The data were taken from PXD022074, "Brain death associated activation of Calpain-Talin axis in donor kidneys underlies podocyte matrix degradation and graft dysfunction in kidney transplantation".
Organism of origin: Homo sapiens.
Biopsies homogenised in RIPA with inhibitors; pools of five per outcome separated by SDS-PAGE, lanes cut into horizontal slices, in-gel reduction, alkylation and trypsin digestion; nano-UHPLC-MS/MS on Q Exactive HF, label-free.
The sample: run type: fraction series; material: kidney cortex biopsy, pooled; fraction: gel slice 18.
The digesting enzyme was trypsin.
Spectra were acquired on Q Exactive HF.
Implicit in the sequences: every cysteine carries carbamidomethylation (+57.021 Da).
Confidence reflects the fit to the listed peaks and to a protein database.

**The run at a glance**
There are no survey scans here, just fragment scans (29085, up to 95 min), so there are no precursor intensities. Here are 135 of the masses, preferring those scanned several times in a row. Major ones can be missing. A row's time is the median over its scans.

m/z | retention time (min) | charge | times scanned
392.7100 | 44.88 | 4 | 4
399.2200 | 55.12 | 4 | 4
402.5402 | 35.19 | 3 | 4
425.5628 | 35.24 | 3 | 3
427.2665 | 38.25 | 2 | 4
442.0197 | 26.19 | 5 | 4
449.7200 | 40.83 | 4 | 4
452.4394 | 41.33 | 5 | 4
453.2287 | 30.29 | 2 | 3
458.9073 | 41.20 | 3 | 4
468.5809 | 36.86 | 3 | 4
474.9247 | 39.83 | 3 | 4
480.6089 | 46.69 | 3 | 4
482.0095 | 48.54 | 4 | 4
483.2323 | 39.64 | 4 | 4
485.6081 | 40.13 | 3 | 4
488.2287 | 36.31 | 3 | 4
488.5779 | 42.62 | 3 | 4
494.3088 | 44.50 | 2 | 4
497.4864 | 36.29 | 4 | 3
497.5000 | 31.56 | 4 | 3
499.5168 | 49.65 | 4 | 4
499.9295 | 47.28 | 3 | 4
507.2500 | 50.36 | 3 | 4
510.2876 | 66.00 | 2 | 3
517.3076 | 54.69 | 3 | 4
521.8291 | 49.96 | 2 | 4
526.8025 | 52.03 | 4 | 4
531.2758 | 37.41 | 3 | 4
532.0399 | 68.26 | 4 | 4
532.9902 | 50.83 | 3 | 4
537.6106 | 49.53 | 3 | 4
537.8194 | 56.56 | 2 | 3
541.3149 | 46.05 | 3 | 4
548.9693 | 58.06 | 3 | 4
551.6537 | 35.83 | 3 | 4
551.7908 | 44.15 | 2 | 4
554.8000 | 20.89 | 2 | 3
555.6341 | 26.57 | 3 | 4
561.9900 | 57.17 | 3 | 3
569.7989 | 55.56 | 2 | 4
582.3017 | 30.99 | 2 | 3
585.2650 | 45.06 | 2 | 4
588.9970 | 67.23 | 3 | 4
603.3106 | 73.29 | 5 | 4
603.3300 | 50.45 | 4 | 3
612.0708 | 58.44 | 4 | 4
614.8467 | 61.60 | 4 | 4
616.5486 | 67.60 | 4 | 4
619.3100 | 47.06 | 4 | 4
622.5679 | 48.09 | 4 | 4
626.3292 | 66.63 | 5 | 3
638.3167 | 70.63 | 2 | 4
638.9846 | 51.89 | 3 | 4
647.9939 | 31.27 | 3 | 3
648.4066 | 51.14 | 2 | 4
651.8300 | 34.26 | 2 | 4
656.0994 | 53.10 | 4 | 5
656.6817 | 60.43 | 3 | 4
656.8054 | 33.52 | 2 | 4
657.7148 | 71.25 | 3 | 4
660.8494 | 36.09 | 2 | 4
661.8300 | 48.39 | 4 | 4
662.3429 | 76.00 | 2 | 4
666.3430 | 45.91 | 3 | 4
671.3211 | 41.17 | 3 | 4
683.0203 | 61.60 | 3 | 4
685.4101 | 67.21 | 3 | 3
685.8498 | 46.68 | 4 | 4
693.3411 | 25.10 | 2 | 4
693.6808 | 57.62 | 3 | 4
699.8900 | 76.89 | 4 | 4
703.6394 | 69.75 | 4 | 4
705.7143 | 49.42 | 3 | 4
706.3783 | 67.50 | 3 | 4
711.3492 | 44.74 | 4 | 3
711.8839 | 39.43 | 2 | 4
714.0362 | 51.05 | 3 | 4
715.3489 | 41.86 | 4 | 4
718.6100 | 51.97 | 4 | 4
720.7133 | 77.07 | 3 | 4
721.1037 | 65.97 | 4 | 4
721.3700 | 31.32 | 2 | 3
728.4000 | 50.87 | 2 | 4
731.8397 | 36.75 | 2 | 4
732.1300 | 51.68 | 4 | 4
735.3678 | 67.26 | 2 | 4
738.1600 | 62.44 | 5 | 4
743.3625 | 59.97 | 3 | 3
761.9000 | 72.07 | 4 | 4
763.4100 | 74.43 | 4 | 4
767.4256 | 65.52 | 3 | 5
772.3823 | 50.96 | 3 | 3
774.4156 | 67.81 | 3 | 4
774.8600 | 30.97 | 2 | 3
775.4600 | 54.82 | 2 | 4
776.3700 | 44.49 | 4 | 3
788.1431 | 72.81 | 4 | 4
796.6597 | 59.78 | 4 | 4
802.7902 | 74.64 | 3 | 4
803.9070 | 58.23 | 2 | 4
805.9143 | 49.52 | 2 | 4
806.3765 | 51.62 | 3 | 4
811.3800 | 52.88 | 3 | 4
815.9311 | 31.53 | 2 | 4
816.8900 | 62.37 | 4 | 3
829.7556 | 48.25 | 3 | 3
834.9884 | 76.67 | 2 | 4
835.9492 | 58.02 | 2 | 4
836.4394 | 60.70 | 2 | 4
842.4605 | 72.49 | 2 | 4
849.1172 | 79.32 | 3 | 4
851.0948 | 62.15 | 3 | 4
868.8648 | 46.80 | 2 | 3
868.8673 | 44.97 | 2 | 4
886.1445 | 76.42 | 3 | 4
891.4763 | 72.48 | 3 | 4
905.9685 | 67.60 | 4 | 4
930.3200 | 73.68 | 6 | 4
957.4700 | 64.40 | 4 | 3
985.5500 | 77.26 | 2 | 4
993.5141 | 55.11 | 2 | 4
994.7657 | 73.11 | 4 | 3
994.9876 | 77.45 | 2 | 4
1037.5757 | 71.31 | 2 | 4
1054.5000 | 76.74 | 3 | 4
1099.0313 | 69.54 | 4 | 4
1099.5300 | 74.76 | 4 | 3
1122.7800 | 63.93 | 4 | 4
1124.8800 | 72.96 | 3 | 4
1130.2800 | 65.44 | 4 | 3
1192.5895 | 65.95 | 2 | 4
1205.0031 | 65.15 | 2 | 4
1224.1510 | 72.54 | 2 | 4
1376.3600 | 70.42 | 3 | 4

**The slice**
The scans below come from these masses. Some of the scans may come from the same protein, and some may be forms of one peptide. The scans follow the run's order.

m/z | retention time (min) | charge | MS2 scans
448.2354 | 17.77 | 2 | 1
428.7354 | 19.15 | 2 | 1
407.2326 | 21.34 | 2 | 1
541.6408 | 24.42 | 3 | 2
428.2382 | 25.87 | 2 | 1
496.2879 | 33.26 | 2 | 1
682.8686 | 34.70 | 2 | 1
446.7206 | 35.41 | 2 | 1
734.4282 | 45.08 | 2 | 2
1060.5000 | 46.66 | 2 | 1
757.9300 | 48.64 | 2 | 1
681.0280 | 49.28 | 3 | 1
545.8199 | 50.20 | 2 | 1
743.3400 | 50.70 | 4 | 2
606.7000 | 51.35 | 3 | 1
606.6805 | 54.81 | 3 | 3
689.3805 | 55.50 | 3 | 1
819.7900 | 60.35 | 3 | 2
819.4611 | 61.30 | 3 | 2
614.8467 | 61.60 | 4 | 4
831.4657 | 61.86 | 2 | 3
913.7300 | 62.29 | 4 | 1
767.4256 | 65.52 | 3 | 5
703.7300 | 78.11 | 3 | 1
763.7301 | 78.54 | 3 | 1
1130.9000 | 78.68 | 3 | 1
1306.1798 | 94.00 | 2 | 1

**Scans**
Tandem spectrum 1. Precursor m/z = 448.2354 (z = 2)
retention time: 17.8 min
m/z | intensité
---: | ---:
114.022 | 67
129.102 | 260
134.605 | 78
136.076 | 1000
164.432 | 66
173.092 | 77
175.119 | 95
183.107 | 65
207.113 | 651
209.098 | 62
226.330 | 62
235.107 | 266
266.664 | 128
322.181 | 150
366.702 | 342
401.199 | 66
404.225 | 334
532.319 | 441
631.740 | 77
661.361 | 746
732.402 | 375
Rank 1: YAEKQTR - very high
What each peak is: 175.119 is y1; 404.225 is y3; 532.319 is y4; 266.664 is y4^2; 661.361 is y5; 732.402 is y6; 366.702 is y6^2; 235.107 is b2; 322.181 is y5-H2O^2; 207.113 is a2; 136.076 is Y immonium

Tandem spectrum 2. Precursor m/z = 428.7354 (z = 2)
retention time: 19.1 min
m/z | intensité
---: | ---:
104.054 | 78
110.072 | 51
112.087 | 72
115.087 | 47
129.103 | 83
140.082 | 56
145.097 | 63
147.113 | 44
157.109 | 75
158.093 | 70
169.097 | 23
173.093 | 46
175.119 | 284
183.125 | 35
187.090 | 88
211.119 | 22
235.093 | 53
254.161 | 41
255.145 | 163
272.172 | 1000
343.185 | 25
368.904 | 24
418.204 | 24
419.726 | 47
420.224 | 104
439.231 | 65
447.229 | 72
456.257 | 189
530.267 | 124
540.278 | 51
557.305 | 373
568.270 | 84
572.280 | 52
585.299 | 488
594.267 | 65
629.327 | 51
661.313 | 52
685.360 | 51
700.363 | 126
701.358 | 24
Rank 1: RAVEEPR - very high
What each peak is: 175.119 is y1; 272.172 is y2; 629.327 is y5; 700.363 is y6; 456.257 is b4; 585.299 is b5; 157.109 is y1-H2O; 158.093 is y1-NH3; 254.161 is y2-H2O; 255.145 is y2-NH3; 211.119 is b2-NH3; 439.231 is b4-NH3; 568.270 is b5-NH3; 557.305 is a5; 419.726 is parent-H2O^2; 420.224 is parent-NH3^2; 112.087 is R-NH3 immonium

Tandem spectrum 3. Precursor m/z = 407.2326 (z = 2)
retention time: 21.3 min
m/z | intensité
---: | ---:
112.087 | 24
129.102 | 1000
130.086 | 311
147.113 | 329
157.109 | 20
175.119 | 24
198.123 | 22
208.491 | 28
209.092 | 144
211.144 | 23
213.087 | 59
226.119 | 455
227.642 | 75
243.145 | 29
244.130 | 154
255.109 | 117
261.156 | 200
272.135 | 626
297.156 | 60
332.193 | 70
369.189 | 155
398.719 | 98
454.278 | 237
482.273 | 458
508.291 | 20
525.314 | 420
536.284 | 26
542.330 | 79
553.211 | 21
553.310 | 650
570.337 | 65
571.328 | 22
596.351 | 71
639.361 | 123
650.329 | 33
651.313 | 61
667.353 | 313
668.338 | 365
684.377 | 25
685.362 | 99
Rank 1: RDPLANK - very high
What each peak is: 147.113 is y1; 261.156 is y2; 332.193 is y3; 542.330 is y5; 272.135 is b2; 369.189 is b3; 482.273 is b4; 553.310 is b5; 667.353 is b6; 129.102 is y1-H2O; 130.086 is y1-NH3; 243.145 is y2-H2O; 244.130 is y2-NH3; 255.109 is b2-NH3; 536.284 is b5-NH3; 650.329 is b6-NH3; 454.278 is a4; 525.314 is a5; 639.361 is a6; 398.719 is parent-NH3^2; 211.144 is int. PL; 213.087 is int. DP; 112.087 is R-NH3 immonium

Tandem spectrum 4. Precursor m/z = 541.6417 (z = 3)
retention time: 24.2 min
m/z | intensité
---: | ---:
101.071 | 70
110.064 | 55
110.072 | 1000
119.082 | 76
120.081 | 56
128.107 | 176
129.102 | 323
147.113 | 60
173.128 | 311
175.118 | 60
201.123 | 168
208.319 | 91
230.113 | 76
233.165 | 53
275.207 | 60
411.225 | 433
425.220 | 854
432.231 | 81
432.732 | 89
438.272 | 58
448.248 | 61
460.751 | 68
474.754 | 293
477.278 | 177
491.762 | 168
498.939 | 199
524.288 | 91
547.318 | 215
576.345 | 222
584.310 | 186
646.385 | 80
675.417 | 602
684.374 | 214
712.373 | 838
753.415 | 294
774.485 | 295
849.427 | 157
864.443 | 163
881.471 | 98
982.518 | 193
Rank 1: RLAQDGAHVVVSSRK - very high
What each peak is: 147.113 is y1; 477.278 is y4; 576.345 is y5; 675.417 is y6; 774.485 is y7; 584.310 is b5; 712.373 is b7; 849.427 is b8; 425.220 is b8^2; 474.754 is b9^2; 524.288 is b10^2; 129.102 is y1-H2O; 684.374 is a7; 101.071 is Q immonium; 110.072 is H immonium
Probable co-eluting peptide: VTQSDLYKK (2+, m/z 541.30): 201.123 is b2; 275.207 is y2; 438.272 is y3; 753.415 is y6; 881.471 is y7; 982.518 is y8

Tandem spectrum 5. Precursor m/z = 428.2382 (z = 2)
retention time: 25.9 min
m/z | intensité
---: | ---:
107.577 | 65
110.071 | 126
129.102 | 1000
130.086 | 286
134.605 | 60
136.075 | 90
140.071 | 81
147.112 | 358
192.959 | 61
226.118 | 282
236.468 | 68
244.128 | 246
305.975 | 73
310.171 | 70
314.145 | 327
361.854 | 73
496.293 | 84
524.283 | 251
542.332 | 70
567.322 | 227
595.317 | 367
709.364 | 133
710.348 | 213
Relative to scan 3, the neutral mass is about 42.01 Da heavier. Shared peaks include that scan's y1 and y5. Shifted by that mass: scan 3's b2 to 314.145, b4 to 524.283, b5 to 595.317, b6 to 709.364.
Rank 1: [Acetyl]-RDPLANK - moderate
What each peak is: 147.112 is y1; 542.332 is y5; 314.145 is b2; 524.283 is b4; 595.317 is b5; 709.364 is b6; 129.102 is y1-H2O; 130.086 is y1-NH3; 244.128 is y2-NH3; 567.322 is a5

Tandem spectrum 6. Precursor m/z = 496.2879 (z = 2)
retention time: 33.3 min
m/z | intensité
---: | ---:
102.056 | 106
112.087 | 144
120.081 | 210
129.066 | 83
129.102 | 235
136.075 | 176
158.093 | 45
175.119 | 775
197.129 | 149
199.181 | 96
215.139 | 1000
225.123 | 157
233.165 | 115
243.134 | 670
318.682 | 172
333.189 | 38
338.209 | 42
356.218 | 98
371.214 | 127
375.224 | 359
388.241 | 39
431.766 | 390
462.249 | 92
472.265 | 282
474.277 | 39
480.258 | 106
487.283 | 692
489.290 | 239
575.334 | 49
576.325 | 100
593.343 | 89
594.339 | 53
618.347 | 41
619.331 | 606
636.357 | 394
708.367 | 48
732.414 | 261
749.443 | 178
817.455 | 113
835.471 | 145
Rank 1: ELIFTGRR - very high
What each peak is: 175.119 is y1; 388.241 is y3; 489.290 is y4; 636.357 is y5; 318.682 is y5^2; 749.443 is y6; 375.224 is y6^2; 431.766 is y7^2; 243.134 is b2; 356.218 is b3; 817.455 is b7; 158.093 is y1-NH3; 371.214 is y3-NH3; 472.265 is y4-NH3; 618.347 is y5-H2O; 619.331 is y5-NH3; 732.414 is y6-NH3; 225.123 is b2-H2O; 338.209 is b3-H2O; 102.056 is a1; 215.139 is a2; 487.283 is parent-H2O^2; 462.249 is int. FTGR; 112.087 is R-NH3 immonium; 120.081 is F immonium

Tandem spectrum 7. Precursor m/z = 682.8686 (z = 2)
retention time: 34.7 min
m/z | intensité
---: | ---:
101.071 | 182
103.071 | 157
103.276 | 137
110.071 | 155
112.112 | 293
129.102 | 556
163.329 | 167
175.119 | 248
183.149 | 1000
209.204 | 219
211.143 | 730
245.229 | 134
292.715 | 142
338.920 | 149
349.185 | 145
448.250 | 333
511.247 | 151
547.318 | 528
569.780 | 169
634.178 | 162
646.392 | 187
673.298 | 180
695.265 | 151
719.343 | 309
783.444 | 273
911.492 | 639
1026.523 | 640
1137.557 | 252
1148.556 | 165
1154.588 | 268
Rank 1: [Delta:H(2)C(2)]-LAQDGAHVVVSSR - high
What each peak is: 175.119 is y1; 349.185 is y3; 448.250 is y4; 547.318 is y5; 646.392 is y6; 783.444 is y7; 911.492 is y9; 1026.523 is y10; 1154.588 is y11; 211.143 is b2; 511.247 is b5; 719.343 is b7; 1137.557 is y11-NH3; 112.112 is a1; 183.149 is a2; 101.071 is Q immonium; 110.071 is H immonium

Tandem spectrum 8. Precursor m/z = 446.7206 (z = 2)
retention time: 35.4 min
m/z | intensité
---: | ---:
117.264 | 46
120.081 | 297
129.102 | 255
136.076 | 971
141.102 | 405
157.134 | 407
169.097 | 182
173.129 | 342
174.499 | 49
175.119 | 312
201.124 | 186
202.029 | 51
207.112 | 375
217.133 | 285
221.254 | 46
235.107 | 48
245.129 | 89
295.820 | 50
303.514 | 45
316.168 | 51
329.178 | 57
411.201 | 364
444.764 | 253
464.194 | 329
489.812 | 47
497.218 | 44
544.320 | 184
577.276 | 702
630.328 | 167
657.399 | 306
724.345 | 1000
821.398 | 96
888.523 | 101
Rank 1: APFLCER - very high
What each peak is: 175.119 is y1; 464.194 is y3; 577.276 is y4; 724.345 is y5; 821.398 is y6; 411.201 is y6^2; 169.097 is b2; 316.168 is b3; 141.102 is a2; 217.133 is int. PF-CO; 245.129 is int. PF; 120.081 is F immonium

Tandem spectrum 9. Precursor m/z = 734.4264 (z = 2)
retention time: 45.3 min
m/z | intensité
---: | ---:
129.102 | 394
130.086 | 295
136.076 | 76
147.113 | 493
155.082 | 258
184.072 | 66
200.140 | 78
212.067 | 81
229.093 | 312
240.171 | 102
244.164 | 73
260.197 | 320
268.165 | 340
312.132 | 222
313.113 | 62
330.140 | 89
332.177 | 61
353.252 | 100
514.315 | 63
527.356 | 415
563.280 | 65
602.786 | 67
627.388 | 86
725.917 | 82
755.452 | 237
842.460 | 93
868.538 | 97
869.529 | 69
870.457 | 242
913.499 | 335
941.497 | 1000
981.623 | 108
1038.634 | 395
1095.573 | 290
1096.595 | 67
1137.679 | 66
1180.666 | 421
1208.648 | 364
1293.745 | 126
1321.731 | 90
Rank 1: NIRVNCLAPGLIK - high
What each peak is: 147.113 is y1; 260.197 is y2; 527.356 is y5; 870.457 is b7; 941.497 is b8; 1095.573 is b10; 1208.648 is b11; 1321.731 is b12; 129.102 is y1-H2O; 130.086 is y1-NH3; 200.140 is a2; 842.460 is a7; 913.499 is a8; 1180.666 is a11; 1293.745 is a12; 725.917 is parent-NH3^2; 155.082 is int. PG; 268.165 is int. PGL

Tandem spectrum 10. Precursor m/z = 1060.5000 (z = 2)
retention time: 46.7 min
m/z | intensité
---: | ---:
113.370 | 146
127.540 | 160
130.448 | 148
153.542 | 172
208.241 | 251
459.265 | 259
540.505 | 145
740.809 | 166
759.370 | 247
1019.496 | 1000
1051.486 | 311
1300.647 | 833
Rank 1: QPLSSM[Oxidation]CPTIMVGQDGQVR - low
What each peak is: 459.265 is y4; 759.370 is y7; 1300.647 is y12; 1051.486 is parent-H2O^2

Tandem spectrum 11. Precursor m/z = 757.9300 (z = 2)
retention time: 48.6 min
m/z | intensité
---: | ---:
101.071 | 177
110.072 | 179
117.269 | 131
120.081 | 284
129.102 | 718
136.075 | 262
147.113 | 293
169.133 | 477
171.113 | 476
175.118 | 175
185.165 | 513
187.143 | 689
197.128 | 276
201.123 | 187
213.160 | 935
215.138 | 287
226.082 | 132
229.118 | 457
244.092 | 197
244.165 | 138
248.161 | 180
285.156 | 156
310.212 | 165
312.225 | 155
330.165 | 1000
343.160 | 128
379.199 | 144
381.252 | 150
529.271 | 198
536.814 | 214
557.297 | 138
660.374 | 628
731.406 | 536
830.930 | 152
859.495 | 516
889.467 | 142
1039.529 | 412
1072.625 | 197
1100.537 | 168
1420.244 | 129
Rank 1: TLDINVKAPALMTK - high
What each peak is: 147.113 is y1; 248.161 is y2; 379.199 is y3; 660.374 is y6; 731.406 is y7; 859.495 is y8; 1072.625 is y10; 536.814 is y10^2; 215.138 is b2; 330.165 is b3; 557.297 is b5; 129.102 is y1-H2O; 197.128 is b2-H2O; 187.143 is a2; 201.123 is int. LD-CO; 229.118 is int. LD; 343.160 is int. DIN

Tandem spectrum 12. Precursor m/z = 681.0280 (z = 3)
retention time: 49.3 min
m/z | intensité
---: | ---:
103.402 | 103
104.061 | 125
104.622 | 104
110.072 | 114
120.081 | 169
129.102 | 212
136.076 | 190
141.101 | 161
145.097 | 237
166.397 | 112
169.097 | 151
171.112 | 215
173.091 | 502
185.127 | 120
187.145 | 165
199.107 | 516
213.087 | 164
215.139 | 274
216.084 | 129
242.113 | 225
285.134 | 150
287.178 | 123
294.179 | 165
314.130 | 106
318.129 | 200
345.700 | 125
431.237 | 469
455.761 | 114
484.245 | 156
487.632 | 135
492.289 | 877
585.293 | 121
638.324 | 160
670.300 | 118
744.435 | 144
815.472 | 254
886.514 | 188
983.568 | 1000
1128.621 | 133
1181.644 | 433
Rank 1: ATSETLAADPTPAATIVHFK - high
What each peak is: 294.179 is y2; 431.237 is y3; 744.435 is y6; 815.472 is y7; 886.514 is y8; 983.568 is y9; 492.289 is y9^2; 173.091 is b2; 129.102 is y1-H2O; 242.113 is b3-H2O; 145.097 is a2; 141.101 is int. PA-CO; 169.097 is int. PA; 171.112 is int. PT-CO; 185.127 is int. LA; 187.145 is int. TL-CO; 199.107 is int. PT; 213.087 is int. DP; 215.139 is int. TL; 285.134 is int. HF; 314.130 is int. DPT; 318.129 is int. TSE; 110.072 is H immonium; 120.081 is F immonium

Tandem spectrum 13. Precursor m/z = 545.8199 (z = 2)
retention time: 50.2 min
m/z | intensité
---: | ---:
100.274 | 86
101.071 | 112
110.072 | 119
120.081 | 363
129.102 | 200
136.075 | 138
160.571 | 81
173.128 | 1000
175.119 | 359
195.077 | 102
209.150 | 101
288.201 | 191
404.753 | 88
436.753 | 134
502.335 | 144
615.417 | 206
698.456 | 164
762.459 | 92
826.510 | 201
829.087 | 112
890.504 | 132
Rank 1: SIQM[Oxidation]LTLLR - very high
What each peak is: 175.119 is y1; 288.201 is y2; 502.335 is y4; 615.417 is y5; 762.459 is y6; 890.504 is y7; 698.456 is y6-CH4SO; 826.510 is y7-CH4SO; 436.753 is y7-H2O^2; 173.128 is a2; 101.071 is Q immonium

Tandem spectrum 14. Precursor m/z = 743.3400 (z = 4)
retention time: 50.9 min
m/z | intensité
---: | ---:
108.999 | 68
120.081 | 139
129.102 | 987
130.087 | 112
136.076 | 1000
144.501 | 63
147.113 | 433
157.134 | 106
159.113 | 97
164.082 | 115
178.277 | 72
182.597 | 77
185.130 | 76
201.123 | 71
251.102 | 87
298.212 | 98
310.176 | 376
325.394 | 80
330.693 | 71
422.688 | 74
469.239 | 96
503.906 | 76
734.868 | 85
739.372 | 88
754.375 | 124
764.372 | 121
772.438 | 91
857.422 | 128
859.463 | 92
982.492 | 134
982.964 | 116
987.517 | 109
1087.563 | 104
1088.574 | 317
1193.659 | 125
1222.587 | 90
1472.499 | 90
Rank 1: no reliable match

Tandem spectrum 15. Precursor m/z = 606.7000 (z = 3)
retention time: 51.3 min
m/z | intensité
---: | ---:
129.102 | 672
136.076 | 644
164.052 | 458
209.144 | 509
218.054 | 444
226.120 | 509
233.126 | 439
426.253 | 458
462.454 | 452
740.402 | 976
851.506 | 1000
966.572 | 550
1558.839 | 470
Rank 1: ARALAQEILPQAPIAVR at M+1 - low
What each peak is: 851.506 is y8; 426.253 is y8^2; 740.402 is b7; 966.572 is b9

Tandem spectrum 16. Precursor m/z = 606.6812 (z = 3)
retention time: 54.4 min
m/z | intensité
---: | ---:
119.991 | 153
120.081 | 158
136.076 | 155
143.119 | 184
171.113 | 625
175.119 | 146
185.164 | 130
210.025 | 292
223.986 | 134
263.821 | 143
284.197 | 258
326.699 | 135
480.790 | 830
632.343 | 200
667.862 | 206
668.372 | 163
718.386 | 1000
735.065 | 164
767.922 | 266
Rank 1: VALVTASTDGIGFAIARR - high
What each peak is: 175.119 is y1; 480.790 is y9^2; 632.343 is y12^2; 667.862 is y13^2; 718.386 is y14^2; 767.922 is y15^2; 171.113 is b2; 284.197 is b3; 143.119 is a2; 120.081 is F immonium

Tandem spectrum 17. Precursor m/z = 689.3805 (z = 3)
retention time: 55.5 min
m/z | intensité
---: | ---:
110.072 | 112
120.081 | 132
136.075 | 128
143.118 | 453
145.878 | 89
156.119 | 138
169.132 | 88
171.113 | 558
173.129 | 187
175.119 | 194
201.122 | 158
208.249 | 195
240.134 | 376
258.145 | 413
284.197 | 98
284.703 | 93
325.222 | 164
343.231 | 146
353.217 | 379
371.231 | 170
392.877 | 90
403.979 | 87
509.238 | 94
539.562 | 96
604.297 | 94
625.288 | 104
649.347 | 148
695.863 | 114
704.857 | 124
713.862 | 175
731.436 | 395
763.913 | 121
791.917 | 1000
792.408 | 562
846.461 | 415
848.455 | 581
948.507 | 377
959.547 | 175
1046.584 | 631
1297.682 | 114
Rank 1: VASLIGVEGGHSIDSSLGVLR - very high
What each peak is: 175.119 is y1; 731.436 is y7; 846.461 is y8; 959.547 is y9; 1046.584 is y10; 1297.682 is y13; 649.347 is y13^2; 713.862 is y14^2; 791.917 is y16^2; 848.455 is y17^2; 948.507 is y19^2; 171.113 is b2; 258.145 is b3; 371.231 is b4; 704.857 is y14-H2O^2; 240.134 is b3-H2O; 353.217 is b4-H2O; 143.118 is a2; 343.231 is a4; 173.129 is int. SL-CO; 201.122 is int. SL; 284.197 is int. LIG; 110.072 is H immonium

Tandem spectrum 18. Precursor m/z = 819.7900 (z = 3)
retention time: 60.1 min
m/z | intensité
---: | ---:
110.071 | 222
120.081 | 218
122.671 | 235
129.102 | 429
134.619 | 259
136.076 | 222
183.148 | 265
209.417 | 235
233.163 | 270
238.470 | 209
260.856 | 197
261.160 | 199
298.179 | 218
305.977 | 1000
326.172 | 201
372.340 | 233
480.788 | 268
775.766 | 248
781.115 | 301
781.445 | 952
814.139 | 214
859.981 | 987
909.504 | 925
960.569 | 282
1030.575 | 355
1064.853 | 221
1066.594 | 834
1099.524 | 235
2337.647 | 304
Rank 1: DPLANKVALVTASTDGIGFAIARR at M+1 - very low / DPLAN[Deamidated]KVALVTASTDGIGFAIARR - very low
What each peak is (best match): 960.569 is y9; 480.788 is y9^2; 859.981 is y17^2; 909.504 is y18^2; 1030.575 is y20^2; 781.115 is y23^3; 326.172 is b3; 298.179 is a3; 120.081 is F immonium; 781.445 is y23^3 M+1

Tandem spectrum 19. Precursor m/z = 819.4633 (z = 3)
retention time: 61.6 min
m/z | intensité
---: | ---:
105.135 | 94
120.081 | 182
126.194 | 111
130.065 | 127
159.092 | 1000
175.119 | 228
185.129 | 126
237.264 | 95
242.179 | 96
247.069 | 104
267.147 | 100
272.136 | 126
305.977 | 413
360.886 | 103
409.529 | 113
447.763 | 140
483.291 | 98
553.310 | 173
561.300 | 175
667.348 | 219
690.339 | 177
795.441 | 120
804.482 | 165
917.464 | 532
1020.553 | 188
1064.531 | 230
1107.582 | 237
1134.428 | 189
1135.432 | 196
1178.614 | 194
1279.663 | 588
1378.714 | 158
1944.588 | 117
Compared with scan 3, this peptide measures about 1642.92 Da heavier. Shared peaks include scan 3's b2, b5 and b6.
Rank 1: RDPLANKVALVTASTDGIGFAIAR - very high
What each peak is: 175.119 is y1; 804.482 is y8; 1020.553 is y10; 1107.582 is y11; 1178.614 is y12; 1279.663 is y13; 1378.714 is y14; 272.136 is b2; 553.310 is b5; 667.348 is b6; 795.441 is b7; 447.763 is b8^2; 120.081 is F immonium

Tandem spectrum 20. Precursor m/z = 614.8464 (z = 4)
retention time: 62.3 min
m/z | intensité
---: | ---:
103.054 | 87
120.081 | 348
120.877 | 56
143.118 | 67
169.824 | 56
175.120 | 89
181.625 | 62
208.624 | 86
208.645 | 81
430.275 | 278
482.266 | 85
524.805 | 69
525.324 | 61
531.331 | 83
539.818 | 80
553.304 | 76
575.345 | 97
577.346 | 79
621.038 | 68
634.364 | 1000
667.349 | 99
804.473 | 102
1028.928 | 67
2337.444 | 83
The same neutral mass as scan 19, at another charge. The peaks in common include that scan's b5, b6, y1 and y8.
Rank 1: RDPLANKVALVTASTDGIGFAIAR - high
What each peak is: 175.120 is y1; 430.275 is y4; 577.346 is y5; 634.364 is y6; 804.473 is y8; 482.266 is b4; 553.304 is b5; 667.349 is b6; 539.818 is b10^2; 120.081 is F immonium

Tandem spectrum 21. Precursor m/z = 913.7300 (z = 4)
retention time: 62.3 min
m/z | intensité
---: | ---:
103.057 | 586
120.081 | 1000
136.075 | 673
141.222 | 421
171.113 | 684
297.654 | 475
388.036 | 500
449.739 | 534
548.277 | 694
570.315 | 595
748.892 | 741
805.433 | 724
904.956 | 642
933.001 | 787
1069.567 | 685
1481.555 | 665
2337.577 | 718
Rank 1: AVVPEMEKRGGGSVVIVSSIAAFSPSPGFSPYNVSK at M+1 - low
What each peak is: 548.277 is y10^2; 171.113 is b2; 748.892 is b15^2; 805.433 is b16^2; 570.315 is b17^3; 1069.567 is b22^2; 933.001 is b19-H2O^2; 120.081 is F immonium; 136.075 is Y immonium

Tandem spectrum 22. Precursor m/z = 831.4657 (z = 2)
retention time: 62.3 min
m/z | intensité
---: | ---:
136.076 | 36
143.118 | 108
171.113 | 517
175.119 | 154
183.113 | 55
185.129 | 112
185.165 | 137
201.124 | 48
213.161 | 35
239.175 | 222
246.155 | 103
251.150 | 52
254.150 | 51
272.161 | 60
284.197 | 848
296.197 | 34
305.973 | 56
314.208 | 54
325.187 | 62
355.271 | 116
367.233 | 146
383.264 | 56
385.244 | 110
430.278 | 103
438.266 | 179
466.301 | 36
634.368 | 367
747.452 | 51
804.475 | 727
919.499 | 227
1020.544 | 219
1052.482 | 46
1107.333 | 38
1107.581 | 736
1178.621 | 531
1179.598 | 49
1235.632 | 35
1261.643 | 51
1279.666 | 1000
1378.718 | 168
Against scan 16, this peptide measures about 156.10 Da lighter. Shared peaks include that scan's b2, b3 and y1.
Rank 1: VALVTASTDGIGFAIAR - very high
What each peak is: 175.119 is y1; 246.155 is y2; 430.278 is y4; 634.368 is y6; 747.452 is y7; 804.475 is y8; 919.499 is y9; 1020.544 is y10; 1107.581 is y11; 1178.621 is y12; 1279.666 is y13; 171.113 is b2; 284.197 is b3; 383.264 is b4; 1261.643 is y13-H2O; 466.301 is b5-H2O; 143.118 is a2; 355.271 is a4; 183.113 is int. VT-H2O; 185.129 is int. AL; 185.165 is int. LV-CO; 201.124 is int. VT; 213.161 is int. LV; 254.150 is int. VTA-H2O; 272.161 is int. VTA; 296.197 is int. LVT-H2O; 314.208 is int. LVT; 385.244 is int. ALVT

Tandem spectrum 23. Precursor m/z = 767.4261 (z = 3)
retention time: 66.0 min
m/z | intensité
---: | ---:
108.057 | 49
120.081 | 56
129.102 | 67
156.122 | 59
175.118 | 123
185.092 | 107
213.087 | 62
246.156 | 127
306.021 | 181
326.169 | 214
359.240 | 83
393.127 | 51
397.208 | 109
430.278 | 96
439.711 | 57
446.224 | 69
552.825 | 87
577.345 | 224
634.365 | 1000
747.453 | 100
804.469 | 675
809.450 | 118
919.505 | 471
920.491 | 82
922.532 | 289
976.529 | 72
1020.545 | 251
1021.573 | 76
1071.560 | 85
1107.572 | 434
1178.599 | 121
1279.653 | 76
Against scan 20, the neutral mass is about 156.10 Da lighter. Shared peaks include that scan's y1, y4, y5, y6 and y8. Shifted by that mass: scan 20's b4 to 326.169 (b3 here), b5 to 397.208 (b4 here).
Rank 1: DPLANKVALVTASTDGIGFAIAR - very high
What each peak is: 175.118 is y1; 246.156 is y2; 359.240 is y3; 430.278 is y4; 577.345 is y5; 634.365 is y6; 747.453 is y7; 804.469 is y8; 919.505 is y9; 1020.545 is y10; 1107.572 is y11; 1178.599 is y12; 1279.653 is y13; 213.087 is b2; 326.169 is b3; 397.208 is b4; 809.450 is b8; 922.532 is b9; 552.825 is b11-H2O^2; 185.092 is a2; 120.081 is F immonium

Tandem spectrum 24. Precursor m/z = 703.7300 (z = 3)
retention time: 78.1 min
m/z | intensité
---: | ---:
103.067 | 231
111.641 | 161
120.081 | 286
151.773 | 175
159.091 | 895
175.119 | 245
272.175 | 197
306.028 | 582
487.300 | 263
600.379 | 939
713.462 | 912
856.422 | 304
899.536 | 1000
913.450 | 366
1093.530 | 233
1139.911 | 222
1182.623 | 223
Rank 1: AWRDIVDGPTVWLLQLAR - high
What each peak is: 175.119 is y1; 487.300 is y4; 600.379 is y5; 713.462 is y6; 899.536 is y7; 856.422 is b7; 913.450 is b8; 1093.530 is b10-H2O; 159.091 is W immonium

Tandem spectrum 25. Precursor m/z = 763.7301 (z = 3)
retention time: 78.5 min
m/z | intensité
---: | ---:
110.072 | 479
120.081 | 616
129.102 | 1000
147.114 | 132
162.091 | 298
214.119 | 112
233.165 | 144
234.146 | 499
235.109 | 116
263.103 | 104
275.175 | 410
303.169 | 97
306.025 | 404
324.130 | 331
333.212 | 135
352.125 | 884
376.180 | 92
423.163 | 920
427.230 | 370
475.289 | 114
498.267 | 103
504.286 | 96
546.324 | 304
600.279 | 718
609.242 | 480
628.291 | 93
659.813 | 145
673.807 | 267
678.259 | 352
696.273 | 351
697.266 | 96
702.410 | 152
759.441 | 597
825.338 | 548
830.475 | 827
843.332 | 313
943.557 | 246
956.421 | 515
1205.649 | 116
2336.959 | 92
Rank 1: [Acetyl]-GDHAWSFLKDFLAGGVAAAVSK - very high
What each peak is: 147.114 is y1; 234.146 is y2; 333.212 is y3; 475.289 is y5; 546.324 is y6; 702.410 is y8; 759.441 is y9; 830.475 is y10; 943.557 is y11; 1205.649 is y13; 352.125 is b3; 423.163 is b4; 609.242 is b5; 696.273 is b6; 843.332 is b7; 956.421 is b8; 600.279 is b10^2; 673.807 is b11^2; 129.102 is y1-H2O; 678.259 is b6-H2O; 825.338 is b7-H2O; 324.130 is a3; 214.119 is int. GGV; 235.109 is int. SF; 263.103 is int. DF; 110.072 is H immonium; 120.081 is F immonium

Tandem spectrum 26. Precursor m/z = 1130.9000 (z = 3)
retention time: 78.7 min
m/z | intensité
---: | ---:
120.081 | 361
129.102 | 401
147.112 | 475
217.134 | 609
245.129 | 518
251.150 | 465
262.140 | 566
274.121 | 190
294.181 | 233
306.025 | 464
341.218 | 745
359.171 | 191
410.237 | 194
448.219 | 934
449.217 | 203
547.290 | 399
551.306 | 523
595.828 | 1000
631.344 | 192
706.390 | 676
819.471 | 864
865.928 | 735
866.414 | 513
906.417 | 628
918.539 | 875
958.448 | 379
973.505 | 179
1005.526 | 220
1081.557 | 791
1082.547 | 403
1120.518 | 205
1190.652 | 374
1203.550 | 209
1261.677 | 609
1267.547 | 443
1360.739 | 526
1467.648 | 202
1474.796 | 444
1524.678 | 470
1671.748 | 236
Rank 1: LHGGIDILVSNAAVNPFFGSIM[Oxidation]DVTEEVWDK at M+1 - moderate / LHGGIDILVSNAAVNPFFGSLM[Oxidation]DVTEEVWDK at M+1 - very low
What each peak is (best match): 147.112 is y1; 262.140 is y2; 448.219 is y3; 547.290 is y4; 906.417 is y7; 1120.518 is y9; 1267.547 is y10; 1467.648 is y12; 1524.678 is y13; 1671.748 is y14; 958.448 is y16^2; 251.150 is b2; 706.390 is b7; 819.471 is b8; 410.237 is b8^2; 918.539 is b9; 1190.652 is b12; 595.828 is b12^2; 1261.677 is b13; 631.344 is b13^2; 1360.739 is b14; 1474.796 is b15; 1005.526 is b20^2; 129.102 is y1-H2O; 1203.550 is y10-CH4SO; 551.306 is b11-H2O^2; 217.134 is int. PF-CO; 245.129 is int. PF; 359.171 is int. NPF; 449.217 is int. PFFG; 120.081 is F immonium

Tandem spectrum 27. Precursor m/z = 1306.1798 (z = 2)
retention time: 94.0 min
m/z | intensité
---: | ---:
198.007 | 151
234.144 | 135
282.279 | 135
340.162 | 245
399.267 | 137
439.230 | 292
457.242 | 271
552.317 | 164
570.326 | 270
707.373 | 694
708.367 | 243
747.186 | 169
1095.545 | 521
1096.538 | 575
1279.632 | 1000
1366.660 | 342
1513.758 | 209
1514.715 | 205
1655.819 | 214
Rank 1: GGGSVVIVSSIAAFSPSPGFSPYNVSK - high
What each peak is: 234.144 is y2; 707.373 is y6; 1095.545 is y10; 1279.632 is y12; 1366.660 is y13; 1513.758 is y14; 1655.819 is y16; 457.242 is b6; 570.326 is b7; 340.162 is b5-H2O; 439.230 is b6-H2O; 552.317 is b7-H2O

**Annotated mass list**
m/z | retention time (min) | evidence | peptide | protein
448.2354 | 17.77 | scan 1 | YAEKQTR | CNN3
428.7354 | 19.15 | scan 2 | RAVEEPR | GGT1 (or a close relative)
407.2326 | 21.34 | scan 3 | RDPLANK | DHRS4
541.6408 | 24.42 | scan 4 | RLAQDGAHVVVSSRK | DHRS4
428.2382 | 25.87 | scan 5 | [Acetyl]-RDPLANK (uncertain) | DHRS4, if the peptide is right
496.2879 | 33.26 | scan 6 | ELIFTGRR | ECHDC2
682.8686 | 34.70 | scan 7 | [Delta:H(2)C(2)]-LAQDGAHVVVSSR | DHRS4
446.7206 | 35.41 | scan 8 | APFLCER | TXNDC9
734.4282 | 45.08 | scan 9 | NIRVNCLAPGLIK | DHRS4 (or a close relative)
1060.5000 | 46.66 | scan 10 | QPLSSM[Oxidation]CPTIMVGQDGQVR (uncertain) | GGT1 (or a close relative), if the peptide is right
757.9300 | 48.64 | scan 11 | TLDINVKAPALMTK | DHRS4 (or a close relative)
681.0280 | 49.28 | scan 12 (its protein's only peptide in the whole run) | ATSETLAADPTPAATIVHFK | TNS1 (rests on one peptide)
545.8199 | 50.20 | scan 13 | SIQM[Oxidation]LTLLR | TMED1
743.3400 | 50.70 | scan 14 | not assigned | -
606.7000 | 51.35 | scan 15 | ARALAQEILPQAPIAVR at M+1 (uncertain) | ECHDC2, if the peptide is right
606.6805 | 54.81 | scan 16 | VALVTASTDGIGFAIARR | DHRS4 (or a close relative)
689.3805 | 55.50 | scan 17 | VASLIGVEGGHSIDSSLGVLR | DPEP1
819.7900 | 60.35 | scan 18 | DPLANKVALVTASTDGIGFAIARR at M+1 (only a guess) | DHRS4, if the peptide is right
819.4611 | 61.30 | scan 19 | RDPLANKVALVTASTDGIGFAIAR | DHRS4
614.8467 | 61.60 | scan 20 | RDPLANKVALVTASTDGIGFAIAR | DHRS4
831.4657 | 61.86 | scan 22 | VALVTASTDGIGFAIAR | DHRS4 (or a close relative)
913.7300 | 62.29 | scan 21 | AVVPEMEKRGGGSVVIVSSIAAFSPSPGFSPYNVSK at M+1 (uncertain) | DHRS4 (or a close relative), if the peptide is right
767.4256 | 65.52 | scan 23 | DPLANKVALVTASTDGIGFAIAR | DHRS4
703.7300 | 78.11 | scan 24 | AWRDIVDGPTVWLLQLAR | FBXO17
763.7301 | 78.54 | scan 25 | [Acetyl]-GDHAWSFLKDFLAGGVAAAVSK | SLC25A4
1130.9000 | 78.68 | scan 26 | LHGGIDILVSNAAVNPFFGSIM[Oxidation]DVTEEVWDK at M+1 (I or L uncertain) | DHRS4 (or a close relative)
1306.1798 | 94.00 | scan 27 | GGGSVVIVSSIAAFSPSPGFSPYNVSK | DHRS4 (or a close relative)

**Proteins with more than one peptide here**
- Scans 3, 4, 7, 9, 11, 16, 19, 20, 22, 23, 26 and 27: 11 peptides of Dehydrogenase/reductase SDR family member 4 (DHRS4, Q9BTZ2). These scans cover residues 27-65, 106-150, 160-186 and 204-216 of its 278 residues. 6 of the peptides could also come from a close relative. Scans 5, 18 and 21 may belong here too.